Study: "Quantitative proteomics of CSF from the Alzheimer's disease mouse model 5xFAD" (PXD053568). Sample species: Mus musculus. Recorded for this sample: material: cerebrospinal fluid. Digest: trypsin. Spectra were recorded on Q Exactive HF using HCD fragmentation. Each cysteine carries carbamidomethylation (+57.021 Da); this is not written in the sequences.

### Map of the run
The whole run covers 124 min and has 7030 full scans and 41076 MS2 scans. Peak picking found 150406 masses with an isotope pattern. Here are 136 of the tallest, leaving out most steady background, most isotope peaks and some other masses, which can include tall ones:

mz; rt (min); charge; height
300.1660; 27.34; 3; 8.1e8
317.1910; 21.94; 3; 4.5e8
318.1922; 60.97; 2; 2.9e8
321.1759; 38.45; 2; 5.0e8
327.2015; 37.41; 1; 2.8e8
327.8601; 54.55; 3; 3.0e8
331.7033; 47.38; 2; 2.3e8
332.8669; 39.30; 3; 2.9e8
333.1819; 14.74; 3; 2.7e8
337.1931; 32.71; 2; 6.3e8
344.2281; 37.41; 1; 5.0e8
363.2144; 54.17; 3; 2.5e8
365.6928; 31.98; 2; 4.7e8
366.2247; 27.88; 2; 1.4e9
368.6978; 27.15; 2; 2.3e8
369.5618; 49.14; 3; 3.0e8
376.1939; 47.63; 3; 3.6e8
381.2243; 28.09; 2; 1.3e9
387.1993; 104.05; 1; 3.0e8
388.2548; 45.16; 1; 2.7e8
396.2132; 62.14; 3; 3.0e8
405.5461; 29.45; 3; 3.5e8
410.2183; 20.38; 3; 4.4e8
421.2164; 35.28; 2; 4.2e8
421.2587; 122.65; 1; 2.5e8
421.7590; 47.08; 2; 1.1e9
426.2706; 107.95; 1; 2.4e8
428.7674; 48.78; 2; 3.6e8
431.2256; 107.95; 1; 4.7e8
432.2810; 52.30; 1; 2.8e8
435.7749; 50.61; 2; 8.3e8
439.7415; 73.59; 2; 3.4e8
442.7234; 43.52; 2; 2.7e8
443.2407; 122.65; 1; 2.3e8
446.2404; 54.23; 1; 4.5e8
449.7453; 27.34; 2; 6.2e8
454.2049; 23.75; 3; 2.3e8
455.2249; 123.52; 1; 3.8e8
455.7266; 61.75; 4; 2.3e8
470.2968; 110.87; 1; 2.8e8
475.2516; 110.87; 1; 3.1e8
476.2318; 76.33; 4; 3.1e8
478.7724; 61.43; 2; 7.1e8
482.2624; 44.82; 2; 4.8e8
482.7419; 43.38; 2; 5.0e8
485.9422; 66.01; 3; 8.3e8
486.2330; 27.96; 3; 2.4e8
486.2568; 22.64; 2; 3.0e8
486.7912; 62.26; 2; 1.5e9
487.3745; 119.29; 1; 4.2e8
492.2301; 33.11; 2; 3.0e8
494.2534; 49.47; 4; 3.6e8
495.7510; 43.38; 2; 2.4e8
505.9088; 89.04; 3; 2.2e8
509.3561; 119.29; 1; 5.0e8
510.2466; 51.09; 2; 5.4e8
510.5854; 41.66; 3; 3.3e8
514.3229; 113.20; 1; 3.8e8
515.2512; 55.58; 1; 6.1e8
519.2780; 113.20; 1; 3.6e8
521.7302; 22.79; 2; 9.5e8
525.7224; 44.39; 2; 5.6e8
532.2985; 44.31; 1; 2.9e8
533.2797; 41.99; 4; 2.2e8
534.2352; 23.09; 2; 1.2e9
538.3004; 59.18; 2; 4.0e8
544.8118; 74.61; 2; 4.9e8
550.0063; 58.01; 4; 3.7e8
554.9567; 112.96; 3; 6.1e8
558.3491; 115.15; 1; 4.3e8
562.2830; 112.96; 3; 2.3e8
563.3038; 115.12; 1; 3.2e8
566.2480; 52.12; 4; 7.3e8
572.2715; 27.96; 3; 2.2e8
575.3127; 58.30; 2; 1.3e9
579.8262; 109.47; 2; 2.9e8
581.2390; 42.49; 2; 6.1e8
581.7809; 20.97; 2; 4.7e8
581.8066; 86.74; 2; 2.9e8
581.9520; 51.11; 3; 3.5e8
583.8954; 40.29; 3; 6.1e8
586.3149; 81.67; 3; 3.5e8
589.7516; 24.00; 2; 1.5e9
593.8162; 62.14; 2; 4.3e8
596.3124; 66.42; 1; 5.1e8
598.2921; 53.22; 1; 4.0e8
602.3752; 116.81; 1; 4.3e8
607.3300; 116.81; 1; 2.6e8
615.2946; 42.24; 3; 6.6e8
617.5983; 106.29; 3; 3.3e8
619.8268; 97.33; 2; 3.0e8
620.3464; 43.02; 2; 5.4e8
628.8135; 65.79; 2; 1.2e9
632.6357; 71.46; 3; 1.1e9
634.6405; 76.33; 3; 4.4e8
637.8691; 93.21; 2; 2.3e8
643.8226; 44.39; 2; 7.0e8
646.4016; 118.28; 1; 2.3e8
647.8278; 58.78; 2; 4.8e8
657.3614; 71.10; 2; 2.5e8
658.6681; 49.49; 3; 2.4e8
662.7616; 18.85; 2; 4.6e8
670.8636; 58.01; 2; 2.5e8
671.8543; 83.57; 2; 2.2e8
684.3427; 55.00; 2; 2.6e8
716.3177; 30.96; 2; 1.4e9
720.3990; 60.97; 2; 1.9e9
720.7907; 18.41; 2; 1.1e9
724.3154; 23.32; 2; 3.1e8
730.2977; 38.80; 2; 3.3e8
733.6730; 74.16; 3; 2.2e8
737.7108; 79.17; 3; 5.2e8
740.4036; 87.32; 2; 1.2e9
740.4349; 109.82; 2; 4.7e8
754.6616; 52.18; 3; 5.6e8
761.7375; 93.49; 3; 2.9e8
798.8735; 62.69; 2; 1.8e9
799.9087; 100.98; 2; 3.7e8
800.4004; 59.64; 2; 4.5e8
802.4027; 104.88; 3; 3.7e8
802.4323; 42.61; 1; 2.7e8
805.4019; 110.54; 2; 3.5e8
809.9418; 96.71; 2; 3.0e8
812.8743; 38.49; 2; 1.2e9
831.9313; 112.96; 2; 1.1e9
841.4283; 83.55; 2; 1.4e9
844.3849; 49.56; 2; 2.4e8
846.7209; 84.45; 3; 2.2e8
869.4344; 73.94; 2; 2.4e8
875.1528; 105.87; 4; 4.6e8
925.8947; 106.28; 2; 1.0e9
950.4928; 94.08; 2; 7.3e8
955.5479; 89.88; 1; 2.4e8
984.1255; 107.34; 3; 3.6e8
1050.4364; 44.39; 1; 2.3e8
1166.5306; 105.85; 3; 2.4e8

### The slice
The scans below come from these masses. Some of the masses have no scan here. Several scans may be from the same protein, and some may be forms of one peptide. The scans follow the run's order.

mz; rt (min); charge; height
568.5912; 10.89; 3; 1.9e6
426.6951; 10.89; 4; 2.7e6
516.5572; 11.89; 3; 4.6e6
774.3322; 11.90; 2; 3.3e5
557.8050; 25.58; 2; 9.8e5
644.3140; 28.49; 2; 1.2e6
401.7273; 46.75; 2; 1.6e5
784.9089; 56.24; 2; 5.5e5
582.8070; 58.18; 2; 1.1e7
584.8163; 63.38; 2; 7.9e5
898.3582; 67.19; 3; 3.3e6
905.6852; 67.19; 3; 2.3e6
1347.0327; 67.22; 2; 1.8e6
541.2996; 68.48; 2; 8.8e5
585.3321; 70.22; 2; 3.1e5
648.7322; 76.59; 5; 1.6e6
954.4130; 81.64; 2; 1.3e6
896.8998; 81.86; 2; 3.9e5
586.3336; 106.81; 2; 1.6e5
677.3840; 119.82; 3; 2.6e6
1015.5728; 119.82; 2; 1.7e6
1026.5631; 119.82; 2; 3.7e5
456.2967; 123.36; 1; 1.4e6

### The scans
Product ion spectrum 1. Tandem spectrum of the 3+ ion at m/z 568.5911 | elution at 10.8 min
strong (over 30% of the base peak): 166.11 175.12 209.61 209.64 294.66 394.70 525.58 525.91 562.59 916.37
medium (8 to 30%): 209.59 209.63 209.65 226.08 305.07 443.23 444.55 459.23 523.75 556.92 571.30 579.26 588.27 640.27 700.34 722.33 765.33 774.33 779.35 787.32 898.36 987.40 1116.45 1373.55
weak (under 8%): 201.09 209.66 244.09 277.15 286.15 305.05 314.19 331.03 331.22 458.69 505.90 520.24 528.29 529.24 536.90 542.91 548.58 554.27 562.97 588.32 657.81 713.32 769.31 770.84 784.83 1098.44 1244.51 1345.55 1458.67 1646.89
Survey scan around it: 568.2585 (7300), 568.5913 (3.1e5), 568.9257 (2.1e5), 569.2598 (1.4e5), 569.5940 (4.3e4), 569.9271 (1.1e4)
Best match: ENEREEEAEQERR
Assignment confidence: high, 99%
Also possible: none
Marked peaks: y(1)+ 175.12, y(2)+ 331.22, y(2)++ 166.11, y(4)+ 588.32, y(4)++ 294.66, y(6)++ 394.70, y(7)++ 459.23, y(8)++ 523.75, y(9)++ 588.27, y(10)+++ 444.55, y(12)+++ 525.58, b(2)+ 244.09, b(4)+ 529.24, b(6)+ 787.32, b(7)+ 916.37, b(7)++ 458.69, b(8)+ 987.40, b(9)+ 1116.45, b(10)+ 1244.51, b(11)+ 1373.55, b(12)++ 765.33, y(2)-NH3+ 314.19, y(3)-NH3+ 443.23, y(4)-NH3+ 571.30, y(4)-NH3++ 286.15, y(5)-NH3+ 700.34, y(9)-H2O++ 579.26, y(10)-NH3++ 657.81, y(11)-NH3++ 722.33, y(12)-NH3++ 779.35, b(2)-H2O+ 226.08, b(5)-H2O+ 640.27, b(6)-H2O+ 769.31, b(7)-H2O+ 898.36, b(9)-H2O+ 1098.44, a(11)+ 1345.55, precursor-H2O+++ 562.59, internal-EA 201.09, y(12)+++ isotope 525.91

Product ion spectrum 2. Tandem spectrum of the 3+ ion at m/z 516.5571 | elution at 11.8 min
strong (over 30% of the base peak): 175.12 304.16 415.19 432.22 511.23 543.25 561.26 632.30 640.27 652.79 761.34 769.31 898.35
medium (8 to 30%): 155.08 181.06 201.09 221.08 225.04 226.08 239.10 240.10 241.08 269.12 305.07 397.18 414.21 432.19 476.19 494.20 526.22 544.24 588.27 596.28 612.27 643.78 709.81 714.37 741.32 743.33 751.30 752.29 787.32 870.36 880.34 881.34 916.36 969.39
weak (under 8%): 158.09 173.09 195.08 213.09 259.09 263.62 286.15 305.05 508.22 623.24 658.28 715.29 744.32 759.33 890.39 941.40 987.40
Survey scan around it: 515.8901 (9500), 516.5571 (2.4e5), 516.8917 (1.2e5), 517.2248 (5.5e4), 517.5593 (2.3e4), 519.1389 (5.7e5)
Compared with scan 1, this peptide measures about 156.10 Da lighter. The peaks in common include that scan's b(6)+, b(7)+, b(8)+ and y(1)+. Shifted by that mass: scan 1's y(4)+ to 432.22 (y(3)+ here).
Best match: ENEREEEAEQER
Assignment confidence: high, 99%
Also possible: none
Marked peaks: y(1)+ 175.12, y(2)+ 304.16, y(3)+ 432.22, y(4)+ 561.26, y(5)+ 632.30, y(6)+ 761.34, y(7)+ 890.39, y(9)++ 588.27, y(10)++ 652.79, y(11)++ 709.81, b(5)+ 658.28, b(6)+ 787.32, b(7)+ 916.36, b(8)+ 987.40, b(8)++ 494.20, y(1)-NH3+ 158.09, y(2)-H2O+ 286.15, y(3)-H2O+ 414.21, y(3)-NH3+ 415.19, y(4)-H2O+ 543.25, y(4)-NH3+ 544.24, y(6)-H2O+ 743.33, y(10)-H2O++ 643.78, b(2)-H2O+ 226.08, b(4)-H2O+ 511.23, b(5)-H2O+ 640.27, b(6)-H2O+ 769.31, b(7)-H2O+ 898.35, b(8)-H2O+ 969.39, a(6)+ 759.33, internal-EA-CO 173.09, internal-EA 201.09, internal-EE-H2O 241.08, internal-EE 259.09

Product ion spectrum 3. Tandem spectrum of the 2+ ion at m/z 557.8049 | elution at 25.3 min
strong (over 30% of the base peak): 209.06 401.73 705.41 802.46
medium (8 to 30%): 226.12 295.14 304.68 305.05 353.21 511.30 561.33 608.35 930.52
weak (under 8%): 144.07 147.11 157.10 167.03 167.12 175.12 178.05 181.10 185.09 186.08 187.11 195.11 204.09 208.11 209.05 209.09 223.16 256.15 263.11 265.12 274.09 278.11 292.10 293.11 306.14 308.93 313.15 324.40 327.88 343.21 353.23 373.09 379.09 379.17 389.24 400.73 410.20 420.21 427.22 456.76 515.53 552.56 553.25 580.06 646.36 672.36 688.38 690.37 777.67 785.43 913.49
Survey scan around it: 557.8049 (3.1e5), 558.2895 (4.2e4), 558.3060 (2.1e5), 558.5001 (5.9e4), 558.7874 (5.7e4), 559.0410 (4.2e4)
Best match: SPQPPPPAPAR
Assignment confidence: high, 99%
Also possible: none
Marked peaks: y(1)+ 175.12, y(3)+ 343.21, y(5)+ 511.30, y(5)++ 256.15, y(6)+ 608.35, y(6)++ 304.68, y(7)+ 705.41, y(7)++ 353.21, y(8)+ 802.46, y(8)++ 401.73, y(9)+ 930.52, b(2)+ 185.09, b(3)+ 313.15, b(4)+ 410.20, y(7)-NH3+ 688.38, y(8)-NH3+ 785.43, y(9)-NH3+ 913.49, b(3)-H2O+ 295.14, a(2)+ 157.10, internal-PP-CO 167.12, internal-PP 195.11, internal-PQ 226.12

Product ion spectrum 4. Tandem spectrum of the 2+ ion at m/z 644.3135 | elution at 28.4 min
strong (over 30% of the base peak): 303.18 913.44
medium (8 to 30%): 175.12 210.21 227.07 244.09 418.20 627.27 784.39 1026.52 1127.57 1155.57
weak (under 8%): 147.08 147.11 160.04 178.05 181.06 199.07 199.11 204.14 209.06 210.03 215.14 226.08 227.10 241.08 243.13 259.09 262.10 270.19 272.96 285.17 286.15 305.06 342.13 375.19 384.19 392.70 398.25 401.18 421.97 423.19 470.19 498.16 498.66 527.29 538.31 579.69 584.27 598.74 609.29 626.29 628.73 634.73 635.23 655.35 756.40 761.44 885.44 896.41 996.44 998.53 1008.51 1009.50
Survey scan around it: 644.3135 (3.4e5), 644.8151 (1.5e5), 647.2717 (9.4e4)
Best match: RLQEQEELEN
Assignment confidence: high, 99%
Also possible: none
Marked peaks: y(2)+ 262.10, y(3)+ 375.19, b(2)+ 270.19, b(3)+ 398.25, b(4)+ 527.29, b(5)+ 655.35, b(6)+ 784.39, b(6)++ 392.70, b(7)+ 913.44, b(8)+ 1026.52, b(9)+ 1155.57, y(2)-H2O+ 244.09, b(6)-NH3++ 384.19, b(7)-NH3+ 896.41, b(8)-H2O+ 1008.51, b(8)-NH3+ 1009.50, a(6)+ 756.40, a(7)+ 885.44, a(8)+ 998.53, a(9)+ 1127.57

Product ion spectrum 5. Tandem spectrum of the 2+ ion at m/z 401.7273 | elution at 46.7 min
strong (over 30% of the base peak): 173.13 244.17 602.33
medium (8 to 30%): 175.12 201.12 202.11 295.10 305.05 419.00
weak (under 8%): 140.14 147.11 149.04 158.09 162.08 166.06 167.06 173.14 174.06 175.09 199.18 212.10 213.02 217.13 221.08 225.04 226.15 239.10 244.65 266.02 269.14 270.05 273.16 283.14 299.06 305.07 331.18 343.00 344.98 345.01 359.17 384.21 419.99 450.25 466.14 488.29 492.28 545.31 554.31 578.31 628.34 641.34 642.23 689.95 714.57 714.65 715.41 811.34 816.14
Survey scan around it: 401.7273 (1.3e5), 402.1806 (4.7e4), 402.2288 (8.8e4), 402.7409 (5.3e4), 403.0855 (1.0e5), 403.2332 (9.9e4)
Best match: SLGGPFPK
Assignment confidence: high, 99%
Also possible: none
Marked peaks: y(1)+ 147.11, y(2)+ 244.17, y(4)+ 488.29, y(4)++ 244.65, y(5)+ 545.31, y(5)++ 273.16, y(6)+ 602.33, y(7)+ 715.41, b(2)+ 201.12, y(2)-H2O+ 226.15, a(2)+ 173.13, internal-GGP 212.10, internal-GGPF 359.17

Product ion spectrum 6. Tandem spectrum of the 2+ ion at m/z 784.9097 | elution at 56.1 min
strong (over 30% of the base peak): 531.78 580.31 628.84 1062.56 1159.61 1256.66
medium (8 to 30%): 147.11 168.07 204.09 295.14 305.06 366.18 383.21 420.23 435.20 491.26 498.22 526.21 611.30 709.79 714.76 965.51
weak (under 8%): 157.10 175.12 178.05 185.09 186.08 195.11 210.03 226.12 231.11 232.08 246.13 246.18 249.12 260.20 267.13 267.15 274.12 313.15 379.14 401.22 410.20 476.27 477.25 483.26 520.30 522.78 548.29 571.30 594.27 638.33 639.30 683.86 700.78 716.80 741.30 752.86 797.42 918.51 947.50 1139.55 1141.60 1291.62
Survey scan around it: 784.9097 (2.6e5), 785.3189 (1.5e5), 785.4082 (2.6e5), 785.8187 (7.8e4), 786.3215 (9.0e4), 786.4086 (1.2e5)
Against scan 3, the neutral mass is about 454.21 Da heavier. The peaks in common include scan 3's b(2)+, b(3)+ and b(4)+. Moved by the same mass, divided by the ion's charge: that scan's y(3)+ to 797.42 (y(7)+ here), y(5)+ to 965.51 (y(9)+ here), y(5)++ to 483.26 (y(9)++ here), y(6)+ to 1062.56 (y(10)+ here), y(6)++ to 531.78 (y(10)++ here).
Best match: SPQPPPPAPARDELP
Assignment confidence: fairly high, 90%
Also possible: none
Marked peaks: y(7)+ 797.42, y(9)+ 965.51, y(9)++ 483.26, y(10)+ 1062.56, y(10)++ 531.78, y(11)+ 1159.61, y(11)++ 580.31, y(12)+ 1256.66, y(12)++ 628.84, b(2)+ 185.09, b(3)+ 313.15, b(4)+ 410.20, y(9)-H2O+ 947.50, y(10)-H2O++ 522.78, y(11)-H2O+ 1141.60, y(11)-H2O++ 571.30, y(13)-H2O++ 683.86, b(3)-H2O+ 295.14, a(2)+ 157.10, internal-PP 195.11, internal-PQ 226.12, internal-PQPP 420.23

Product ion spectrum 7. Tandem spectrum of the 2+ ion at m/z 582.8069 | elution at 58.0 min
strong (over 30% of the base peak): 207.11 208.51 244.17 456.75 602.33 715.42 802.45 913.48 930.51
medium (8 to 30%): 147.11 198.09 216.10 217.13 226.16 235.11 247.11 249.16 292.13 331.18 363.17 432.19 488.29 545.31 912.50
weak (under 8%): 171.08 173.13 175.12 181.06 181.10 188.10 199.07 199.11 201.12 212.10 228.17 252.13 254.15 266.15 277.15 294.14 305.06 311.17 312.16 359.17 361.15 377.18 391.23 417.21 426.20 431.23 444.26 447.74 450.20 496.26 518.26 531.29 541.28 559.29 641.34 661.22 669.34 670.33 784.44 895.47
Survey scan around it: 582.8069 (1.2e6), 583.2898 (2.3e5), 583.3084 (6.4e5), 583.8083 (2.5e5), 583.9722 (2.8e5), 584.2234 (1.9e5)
Against scan 5, this peptide measures about 362.16 Da heavier. The peaks in common include scan 5's y(1)+, y(2)+, y(4)+, y(5)+, y(6)+ and y(7)+.
Best match: AYQSLGGPFPK
Assignment confidence: high, 99%
Also possible: none
Marked peaks: y(1)+ 147.11, y(2)+ 244.17, y(3)+ 391.23, y(4)+ 488.29, y(5)+ 545.31, y(6)+ 602.33, y(7)+ 715.42, y(8)+ 802.45, y(9)+ 930.51, b(2)+ 235.11, b(3)+ 363.17, b(4)+ 450.20, y(2)-H2O+ 226.16, y(8)-H2O+ 784.44, y(9)-H2O+ 912.50, y(9)-NH3+ 913.48, y(9)-H2O++ 456.75, b(4)-H2O+ 432.19, a(2)+ 207.11, internal-SL-CO 173.13, internal-QS-CO 188.10, internal-QS-H2O 198.09, internal-SL 201.12, internal-GGP 212.10, internal-QS 216.10, internal-YQ 292.13, internal-GGPF 359.17

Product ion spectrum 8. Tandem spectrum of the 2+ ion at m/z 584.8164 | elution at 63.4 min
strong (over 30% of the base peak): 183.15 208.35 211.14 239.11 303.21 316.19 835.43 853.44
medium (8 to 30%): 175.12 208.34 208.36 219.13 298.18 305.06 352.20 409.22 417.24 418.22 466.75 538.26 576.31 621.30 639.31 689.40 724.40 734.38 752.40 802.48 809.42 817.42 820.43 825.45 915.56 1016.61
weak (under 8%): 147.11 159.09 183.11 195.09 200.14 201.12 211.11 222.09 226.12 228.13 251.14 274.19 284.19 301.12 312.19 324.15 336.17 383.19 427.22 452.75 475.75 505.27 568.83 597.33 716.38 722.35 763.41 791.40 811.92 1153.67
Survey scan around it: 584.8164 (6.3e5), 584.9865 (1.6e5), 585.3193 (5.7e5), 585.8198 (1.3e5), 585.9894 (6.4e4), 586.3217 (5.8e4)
Best match: THLGETLTPLS
Assignment confidence: high, 99%
Also possible: none
Marked peaks: y(2)+ 219.13, y(3)+ 316.19, y(4)+ 417.24, b(2)+ 239.11, b(3)+ 352.20, b(4)+ 409.22, b(5)+ 538.26, b(6)+ 639.31, b(7)+ 752.40, b(8)+ 853.44, b(8)++ 427.22, b(9)++ 475.75, y(2)-H2O+ 201.12, y(3)-H2O+ 298.18, b(6)-H2O+ 621.30, b(7)-H2O+ 734.38, b(8)-H2O+ 835.43, b(8)-H2O++ 418.22, b(9)-H2O++ 466.75, a(7)+ 724.40, a(8)+ 825.45, internal-PL-CO 183.15, internal-PL 211.14, internal-LTP 312.19

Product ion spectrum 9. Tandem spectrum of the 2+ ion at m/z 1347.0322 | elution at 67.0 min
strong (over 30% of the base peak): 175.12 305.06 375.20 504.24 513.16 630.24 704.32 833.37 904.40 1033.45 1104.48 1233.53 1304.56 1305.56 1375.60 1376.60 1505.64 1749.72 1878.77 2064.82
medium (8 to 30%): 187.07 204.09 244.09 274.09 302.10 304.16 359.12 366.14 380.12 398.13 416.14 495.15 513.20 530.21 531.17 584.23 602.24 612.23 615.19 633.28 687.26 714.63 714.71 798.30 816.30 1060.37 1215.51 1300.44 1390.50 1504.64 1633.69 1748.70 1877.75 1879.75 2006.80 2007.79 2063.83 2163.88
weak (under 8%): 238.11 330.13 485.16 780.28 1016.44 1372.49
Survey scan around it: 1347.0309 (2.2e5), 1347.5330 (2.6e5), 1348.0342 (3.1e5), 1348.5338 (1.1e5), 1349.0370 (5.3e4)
Best match: GGGEDDVGEEDEEAAEAEAEAEEAER
Assignment confidence: high, 99%
Also possible: none
Marked peaks: y(1)+ 175.12, y(2)+ 304.16, y(3)+ 375.20, y(4)+ 504.24, y(5)+ 633.28, y(6)+ 704.32, y(7)+ 833.37, y(8)+ 904.40, y(9)+ 1033.45, y(10)+ 1104.48, y(11)+ 1233.53, y(12)+ 1304.56, y(13)+ 1375.60, y(14)+ 1504.64, y(15)+ 1633.69, y(16)+ 1748.70, y(17)+ 1877.75, y(18)+ 2006.80, y(19)+ 2063.83, b(5)+ 416.14, b(6)+ 531.17, b(7)+ 630.24, b(8)+ 687.26, b(9)+ 816.30, b(11)+ 1060.37, y(11)-H2O+ 1215.51, b(5)-H2O+ 398.13, b(6)-H2O+ 513.16, b(7)-H2O+ 612.23, b(9)-H2O+ 798.30, b(13)-H2O+ 1300.44, a(7)+ 602.24, internal-GE 187.07, internal-GGE 244.09, internal-GED 302.10, internal-DDV 330.13, internal-GGED 359.12, y(12)+ isotope 1305.56, y(13)+ isotope 1376.60, y(16)+ isotope 1749.72, y(18)+ isotope 2007.79

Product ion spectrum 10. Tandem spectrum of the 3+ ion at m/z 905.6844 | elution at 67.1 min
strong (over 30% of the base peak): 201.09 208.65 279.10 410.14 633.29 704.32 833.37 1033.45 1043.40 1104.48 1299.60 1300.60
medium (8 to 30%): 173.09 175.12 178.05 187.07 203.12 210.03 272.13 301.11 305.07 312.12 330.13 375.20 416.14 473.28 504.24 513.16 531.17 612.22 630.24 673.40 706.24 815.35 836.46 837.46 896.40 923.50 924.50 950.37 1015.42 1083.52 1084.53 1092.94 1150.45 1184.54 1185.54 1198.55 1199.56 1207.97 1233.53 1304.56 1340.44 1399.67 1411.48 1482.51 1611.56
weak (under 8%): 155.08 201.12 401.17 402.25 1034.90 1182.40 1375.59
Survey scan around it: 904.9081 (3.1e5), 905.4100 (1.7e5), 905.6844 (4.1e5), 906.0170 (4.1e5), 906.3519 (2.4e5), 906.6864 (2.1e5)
Against scan 9, the neutral mass is about 21.98 Da heavier. Shared peaks include scan 9's y(5)+, y(6)+, y(7)+, y(9)+, y(10)+, y(11)+, y(12)+ and y(13)+.
Best match: GGGEDDVGEEDEEAAEAEAEAEEAER, carrying a sodium ion in place of a proton (+21.982 Da) at an undetermined site
Assignment confidence: fairly high, 90%
Also possible: none
Marked peaks: y(1)+ 175.12, y(3)+ 375.20, y(4)+ 504.24, y(5)+ 633.29, y(6)+ 704.32, y(7)+ 833.37, y(9)+ 1033.45, y(10)+ 1104.48, y(11)+ 1233.53, y(12)+ 1304.56, y(13)+ 1375.59, y(17)++ 950.37, y(19)++ 1043.40, y(20)++ 1092.94, y(21)++ 1150.45, y(22)++ 1207.97, b(4)+ 301.11, b(5)+ 416.14, b(6)+ 531.17, b(7)+ 630.24, b(13)+ 1340.44, b(14)+ 1411.48, b(15)+ 1482.51, b(16)+ 1611.56, y(7)-H2O+ 815.35, b(6)-H2O+ 513.16, b(7)-H2O+ 612.22, internal-EA-CO 173.09, internal-GE 187.07, internal-EA 201.09, internal-DVG 272.13, internal-DDV 330.13, internal-DVGE 401.17

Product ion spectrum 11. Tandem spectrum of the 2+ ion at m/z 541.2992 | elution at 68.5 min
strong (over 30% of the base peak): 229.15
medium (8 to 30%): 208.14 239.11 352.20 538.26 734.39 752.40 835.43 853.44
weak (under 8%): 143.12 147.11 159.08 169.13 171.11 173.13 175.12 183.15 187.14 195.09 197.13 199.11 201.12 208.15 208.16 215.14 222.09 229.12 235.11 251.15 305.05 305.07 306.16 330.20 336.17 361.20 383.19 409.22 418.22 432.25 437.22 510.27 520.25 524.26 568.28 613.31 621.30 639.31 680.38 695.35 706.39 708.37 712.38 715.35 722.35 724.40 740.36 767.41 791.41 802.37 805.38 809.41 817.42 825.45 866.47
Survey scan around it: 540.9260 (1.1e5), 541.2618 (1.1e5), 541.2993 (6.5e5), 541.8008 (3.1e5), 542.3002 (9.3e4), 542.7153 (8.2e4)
Against scan 8, the neutral mass is about 87.03 Da lighter. The peaks in common include scan 8's b(2)+, b(3)+, b(4)+, b(5)+, b(6)+, b(7)+ and b(8)+. Shifted by that mass: that scan's y(3)+ to 229.15 (y(2)+ here), y(4)+ to 330.20 (y(3)+ here).
Best match: THLGETLTPL
Assignment confidence: high, 99%
Also possible: none
Marked peaks: y(2)+ 229.15, y(3)+ 330.20, b(2)+ 239.11, b(3)+ 352.20, b(4)+ 409.22, b(5)+ 538.26, b(6)+ 639.31, b(7)+ 752.40, b(8)+ 853.44, b(5)-H2O+ 520.25, b(6)-H2O+ 621.30, b(7)-H2O+ 734.39, b(8)-H2O+ 835.43, b(8)-H2O++ 418.22, a(5)+ 510.27, a(7)+ 724.40, a(8)+ 825.45, internal-LG-CO 143.12, internal-LG 171.11, internal-TL-CO 187.14, internal-TL-H2O 197.13, internal-TP 199.11, internal-TL 215.14, internal-HL 251.15, internal-HLGE 437.22

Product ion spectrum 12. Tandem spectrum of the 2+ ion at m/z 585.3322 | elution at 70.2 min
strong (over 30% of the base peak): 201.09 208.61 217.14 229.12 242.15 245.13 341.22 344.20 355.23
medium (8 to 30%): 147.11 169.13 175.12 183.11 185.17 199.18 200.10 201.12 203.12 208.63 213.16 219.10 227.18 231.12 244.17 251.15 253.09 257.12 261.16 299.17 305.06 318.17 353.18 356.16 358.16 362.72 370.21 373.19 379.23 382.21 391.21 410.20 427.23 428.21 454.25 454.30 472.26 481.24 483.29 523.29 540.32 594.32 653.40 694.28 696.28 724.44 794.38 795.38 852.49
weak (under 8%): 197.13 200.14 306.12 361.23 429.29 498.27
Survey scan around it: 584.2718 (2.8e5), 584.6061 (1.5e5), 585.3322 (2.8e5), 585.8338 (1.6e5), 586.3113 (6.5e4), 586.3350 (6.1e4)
Best match: LLQQGLAQVEA
Assignment confidence: high, 99%
Also possible: none
Marked peaks: y(2)+ 219.10, y(3)+ 318.17, b(2)+ 227.18, b(3)+ 355.23, b(4)+ 483.29, b(5)+ 540.32, b(6)+ 653.40, b(7)+ 724.44, b(8)+ 852.49, y(2)-H2O+ 201.09, y(4)-H2O+ 428.21, b(5)-NH3+ 523.29, a(2)+ 199.18, internal-GLA 242.15, internal-QGL 299.17, internal-LQQ 370.21, internal-LQQG 427.23

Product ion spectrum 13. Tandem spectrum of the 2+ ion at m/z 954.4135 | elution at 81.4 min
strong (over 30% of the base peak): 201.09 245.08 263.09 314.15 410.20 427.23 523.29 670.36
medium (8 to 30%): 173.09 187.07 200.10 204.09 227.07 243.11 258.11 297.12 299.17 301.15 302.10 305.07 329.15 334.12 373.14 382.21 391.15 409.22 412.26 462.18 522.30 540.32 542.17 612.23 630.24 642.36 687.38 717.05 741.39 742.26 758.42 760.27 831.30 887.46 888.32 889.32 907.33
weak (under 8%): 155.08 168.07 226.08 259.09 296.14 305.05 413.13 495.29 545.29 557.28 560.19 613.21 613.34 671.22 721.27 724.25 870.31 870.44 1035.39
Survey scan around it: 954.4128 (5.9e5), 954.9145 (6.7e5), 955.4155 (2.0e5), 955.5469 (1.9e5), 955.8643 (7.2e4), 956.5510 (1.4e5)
Best match: QNALLFAEEEDGEAGAED
Assignment confidence: high, 99%
Also possible: none
Marked peaks: y(2)+ 263.09, y(3)+ 334.12, y(4)+ 391.15, y(5)+ 462.18, b(2)+ 243.11, b(3)+ 314.15, b(4)+ 427.23, b(5)+ 540.32, b(6)+ 687.38, b(7)+ 758.42, b(8)+ 887.46, y(2)-H2O+ 245.08, y(4)-H2O+ 373.14, y(7)-H2O+ 630.24, b(2)-NH3+ 226.08, b(3)-H2O+ 296.14, b(3)-NH3+ 297.12, b(4)-H2O+ 409.22, b(4)-NH3+ 410.20, b(5)-H2O+ 522.30, b(5)-NH3+ 523.29, b(6)-NH3+ 670.36, b(7)-NH3+ 741.39, b(8)-NH3+ 870.44, internal-AE-CO 173.09, internal-GE 187.07, internal-AGA 200.10, internal-AE 201.09, internal-GEA 258.11, internal-EE 259.09, internal-NAL 299.17, internal-EDG 302.10, internal-EAGA 329.15, internal-NALL 412.26

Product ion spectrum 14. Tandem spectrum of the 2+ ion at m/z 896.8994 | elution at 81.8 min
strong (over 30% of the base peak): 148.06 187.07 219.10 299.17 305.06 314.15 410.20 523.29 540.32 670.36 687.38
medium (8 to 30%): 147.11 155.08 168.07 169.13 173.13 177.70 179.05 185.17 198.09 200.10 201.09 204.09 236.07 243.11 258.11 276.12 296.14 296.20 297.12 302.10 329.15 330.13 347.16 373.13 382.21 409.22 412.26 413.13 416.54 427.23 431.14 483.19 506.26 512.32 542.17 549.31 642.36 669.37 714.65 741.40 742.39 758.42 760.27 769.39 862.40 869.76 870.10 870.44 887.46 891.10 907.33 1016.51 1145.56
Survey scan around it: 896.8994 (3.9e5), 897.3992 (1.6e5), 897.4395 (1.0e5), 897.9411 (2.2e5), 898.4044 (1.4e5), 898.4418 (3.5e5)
Compared with scan 13, this peptide measures about 115.03 Da lighter. Recurring here: scan 13's b(2)+, b(3)+, b(4)+, b(5)+, b(6)+, b(7)+ and b(8)+. Shifted by that mass: scan 13's y(2)+ to 148.06 (y(1)+ here), y(3)+ to 219.10 (y(2)+ here), y(4)+ to 276.12 (y(3)+ here), y(5)+ to 347.16 (y(4)+ here).
Best match: QNALLFAEEEDGEAGAE
Assignment confidence: high, 99%
Also possible: none
Marked peaks: y(1)+ 148.06, y(2)+ 219.10, y(3)+ 276.12, y(4)+ 347.16, b(2)+ 243.11, b(3)+ 314.15, b(4)+ 427.23, b(5)+ 540.32, b(6)+ 687.38, b(7)+ 758.42, b(8)+ 887.46, b(9)+ 1016.51, b(10)+ 1145.56, y(2)-H2O+ 201.09, y(3)-H2O+ 258.11, y(4)-H2O+ 329.15, b(3)-H2O+ 296.14, b(3)-NH3+ 297.12, b(4)-H2O+ 409.22, b(4)-NH3+ 410.20, b(5)-NH3+ 523.29, b(6)-H2O+ 669.37, b(6)-NH3+ 670.36, b(7)-NH3+ 741.40, b(8)-NH3+ 870.44, internal-GE 187.07, internal-AGA 200.10, internal-NAL 299.17, internal-EDG 302.10, internal-AEE 330.13, internal-DGEA 373.13, internal-NALL 412.26, internal-EEDG 431.14

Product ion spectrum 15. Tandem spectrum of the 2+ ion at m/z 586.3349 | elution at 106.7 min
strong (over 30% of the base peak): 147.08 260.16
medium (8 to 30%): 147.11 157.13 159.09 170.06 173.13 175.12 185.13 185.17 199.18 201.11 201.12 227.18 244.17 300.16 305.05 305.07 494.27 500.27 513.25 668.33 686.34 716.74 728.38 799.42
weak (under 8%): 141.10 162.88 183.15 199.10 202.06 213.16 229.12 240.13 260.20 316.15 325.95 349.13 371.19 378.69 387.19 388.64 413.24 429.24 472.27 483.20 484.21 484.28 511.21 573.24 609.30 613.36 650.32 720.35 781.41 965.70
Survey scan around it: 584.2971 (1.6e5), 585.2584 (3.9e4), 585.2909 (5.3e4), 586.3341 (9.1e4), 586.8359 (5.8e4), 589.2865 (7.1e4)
Best match: LADLASDLLLQ
Assignment confidence: high, 99%
Also possible: none
Marked peaks: y(1)+ 147.08, y(2)+ 260.16, b(2)+ 185.13, b(3)+ 300.16, b(4)+ 413.24, b(5)+ 484.28, b(7)+ 686.34, b(8)+ 799.42, b(7)-H2O+ 668.33, b(8)-H2O+ 781.41, a(2)+ 157.13, internal-LL-CO 199.18, internal-DL-CO 201.12, internal-LL 227.18, internal-DL 229.12, internal-SDL 316.15, internal-ADLA 371.19, internal-DLAS 387.19, internal-SDLL 429.24

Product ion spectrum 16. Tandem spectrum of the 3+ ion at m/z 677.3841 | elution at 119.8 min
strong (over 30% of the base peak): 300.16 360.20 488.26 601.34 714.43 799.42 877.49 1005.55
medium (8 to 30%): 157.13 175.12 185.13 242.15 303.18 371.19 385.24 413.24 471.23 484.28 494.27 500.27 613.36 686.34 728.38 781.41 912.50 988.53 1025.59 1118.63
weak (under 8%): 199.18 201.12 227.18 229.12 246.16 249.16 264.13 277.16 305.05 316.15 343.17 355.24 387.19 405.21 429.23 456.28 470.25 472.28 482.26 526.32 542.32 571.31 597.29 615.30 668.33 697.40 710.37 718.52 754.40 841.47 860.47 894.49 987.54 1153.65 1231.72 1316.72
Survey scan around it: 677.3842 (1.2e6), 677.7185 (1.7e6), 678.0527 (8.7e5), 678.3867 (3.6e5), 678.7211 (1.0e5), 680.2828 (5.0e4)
Relative to scan 15, the neutral mass is about 858.48 Da heavier. Shared peaks include scan 15's b(2)+, b(3)+, b(4)+, b(5)+, b(7)+ and b(8)+. Moved by the same mass: scan 15's y(1)+ to 1005.55 (y(9)+ here), y(2)+ to 1118.63 (y(10)+ here).
Best match: LADLASDLLLQYLLQGGAR
Assignment confidence: high, 99%
Also possible: none
Marked peaks: y(1)+ 175.12, y(2)+ 246.16, y(3)+ 303.18, y(4)+ 360.20, y(5)+ 488.26, y(6)+ 601.34, y(7)+ 714.43, y(8)+ 877.49, y(9)+ 1005.55, y(10)+ 1118.63, y(11)+ 1231.72, b(2)+ 185.13, b(3)+ 300.16, b(4)+ 413.24, b(5)+ 484.28, b(6)+ 571.31, b(7)+ 686.34, b(8)+ 799.42, b(9)+ 912.50, b(10)+ 1025.59, b(11)+ 1153.65, b(12)+ 1316.72, y(4)-NH3+ 343.17, y(5)-NH3+ 471.23, y(7)-NH3+ 697.40, y(8)-NH3+ 860.47, y(9)-NH3+ 988.53, b(7)-H2O+ 668.33, b(8)-H2O+ 781.41, b(9)-H2O+ 894.49, a(2)+ 157.13, a(4)+ 385.24, a(5)+ 456.28, internal-LL-CO 199.18, internal-DL-CO 201.12, internal-LL 227.18, internal-DL 229.12, internal-LQ 242.15, internal-YL-CO 249.16, internal-YL 277.16, internal-SDL 316.15, internal-LLQ 355.24, internal-ADLA 371.19, internal-DLAS 387.19, internal-LQY 405.21, internal-SDLL 429.23

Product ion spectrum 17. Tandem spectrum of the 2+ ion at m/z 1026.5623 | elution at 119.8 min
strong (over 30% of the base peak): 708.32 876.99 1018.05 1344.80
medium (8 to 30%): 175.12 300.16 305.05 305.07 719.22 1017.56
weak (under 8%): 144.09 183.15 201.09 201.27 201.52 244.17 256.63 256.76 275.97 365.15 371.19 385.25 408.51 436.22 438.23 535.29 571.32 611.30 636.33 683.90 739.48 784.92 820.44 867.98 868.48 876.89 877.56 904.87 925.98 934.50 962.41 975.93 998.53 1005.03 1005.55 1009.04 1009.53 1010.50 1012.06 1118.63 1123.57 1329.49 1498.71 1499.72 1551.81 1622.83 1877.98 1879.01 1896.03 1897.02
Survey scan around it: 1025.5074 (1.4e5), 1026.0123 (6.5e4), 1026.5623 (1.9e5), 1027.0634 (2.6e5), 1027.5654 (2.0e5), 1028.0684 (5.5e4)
Best match: LADLASDLLLQYLLQGGAR, carrying a sodium ion in place of a proton (+21.982 Da) at an undetermined site
Assignment confidence: very low, 25%
Also possible: anything else (medium, 75%)
Marked peaks: y(1)+ 175.12, y(9)+ 1005.55, y(10)+ 1118.63, y(12)+ 1344.80, y(14)++ 784.92, y(15)++ 820.44, y(16)++ 876.99, b(3)+ 300.16, b(7)+ 708.32, b(9)+ 934.50, y(14)-NH3+ 1551.81, y(16)-H2O++ 867.98, y(16)-NH3++ 868.48, y(17)-NH3++ 925.98, precursor-H2O++ 1017.56, precursor-NH3++ 1018.05, internal-ADLA 371.19

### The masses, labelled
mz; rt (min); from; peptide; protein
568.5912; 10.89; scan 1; ENEREEEAEQERR; Vgf
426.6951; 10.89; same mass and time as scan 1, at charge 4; ENEREEEAEQERR; Vgf
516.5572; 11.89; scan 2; ENEREEEAEQER; Vgf
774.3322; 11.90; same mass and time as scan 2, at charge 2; ENEREEEAEQER; Vgf
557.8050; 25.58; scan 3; SPQPPPPAPAR; Vgf
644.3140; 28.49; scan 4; RLQEQEELEN; Vgf
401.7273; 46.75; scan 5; SLGGPFPK; Vgf
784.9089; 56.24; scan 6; SPQPPPPAPARDELP; Vgf
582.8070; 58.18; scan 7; AYQSLGGPFPK; Vgf
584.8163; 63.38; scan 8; THLGETLTPLS; Vgf
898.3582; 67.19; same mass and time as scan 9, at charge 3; GGGEDDVGEEDEEAAEAEAEAEEAER; Vgf
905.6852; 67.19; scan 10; GGGEDDVGEEDEEAAEAEAEAEEAER + a sodium ion in place of a proton (+21.982 Da) (site open); Vgf
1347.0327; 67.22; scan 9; GGGEDDVGEEDEEAAEAEAEAEEAER; Vgf
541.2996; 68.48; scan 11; THLGETLTPL; Vgf
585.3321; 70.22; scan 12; LLQQGLAQVEA; Vgf
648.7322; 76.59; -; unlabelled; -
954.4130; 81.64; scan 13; QNALLFAEEEDGEAGAED; Vgf
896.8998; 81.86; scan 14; QNALLFAEEEDGEAGAE; Vgf
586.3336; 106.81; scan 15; LADLASDLLLQ; Vgf
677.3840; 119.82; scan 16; LADLASDLLLQYLLQGGAR; Vgf
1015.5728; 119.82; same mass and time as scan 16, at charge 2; LADLASDLLLQYLLQGGAR; Vgf
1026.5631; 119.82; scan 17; LADLASDLLLQYLLQGGAR with a sodium ion in place of a proton (+21.982 Da); the site is not settled (only a guess); Vgf, if the peptide is right
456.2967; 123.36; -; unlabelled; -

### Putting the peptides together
- Scans 1, 2, 3, 4, 5, 6, 7, 8, 9, 10, 11, 12, 13, 14, 15 and 16: 15 peptides of Neurosecretory protein VGF (Vgf, Q0VGU4). These scans cover residues 259-269, 271-281, 299-309, 327-345, 362-400, 403-420, 509-523 and 598-607 of its 617 residues. Scan 17 may belong here too.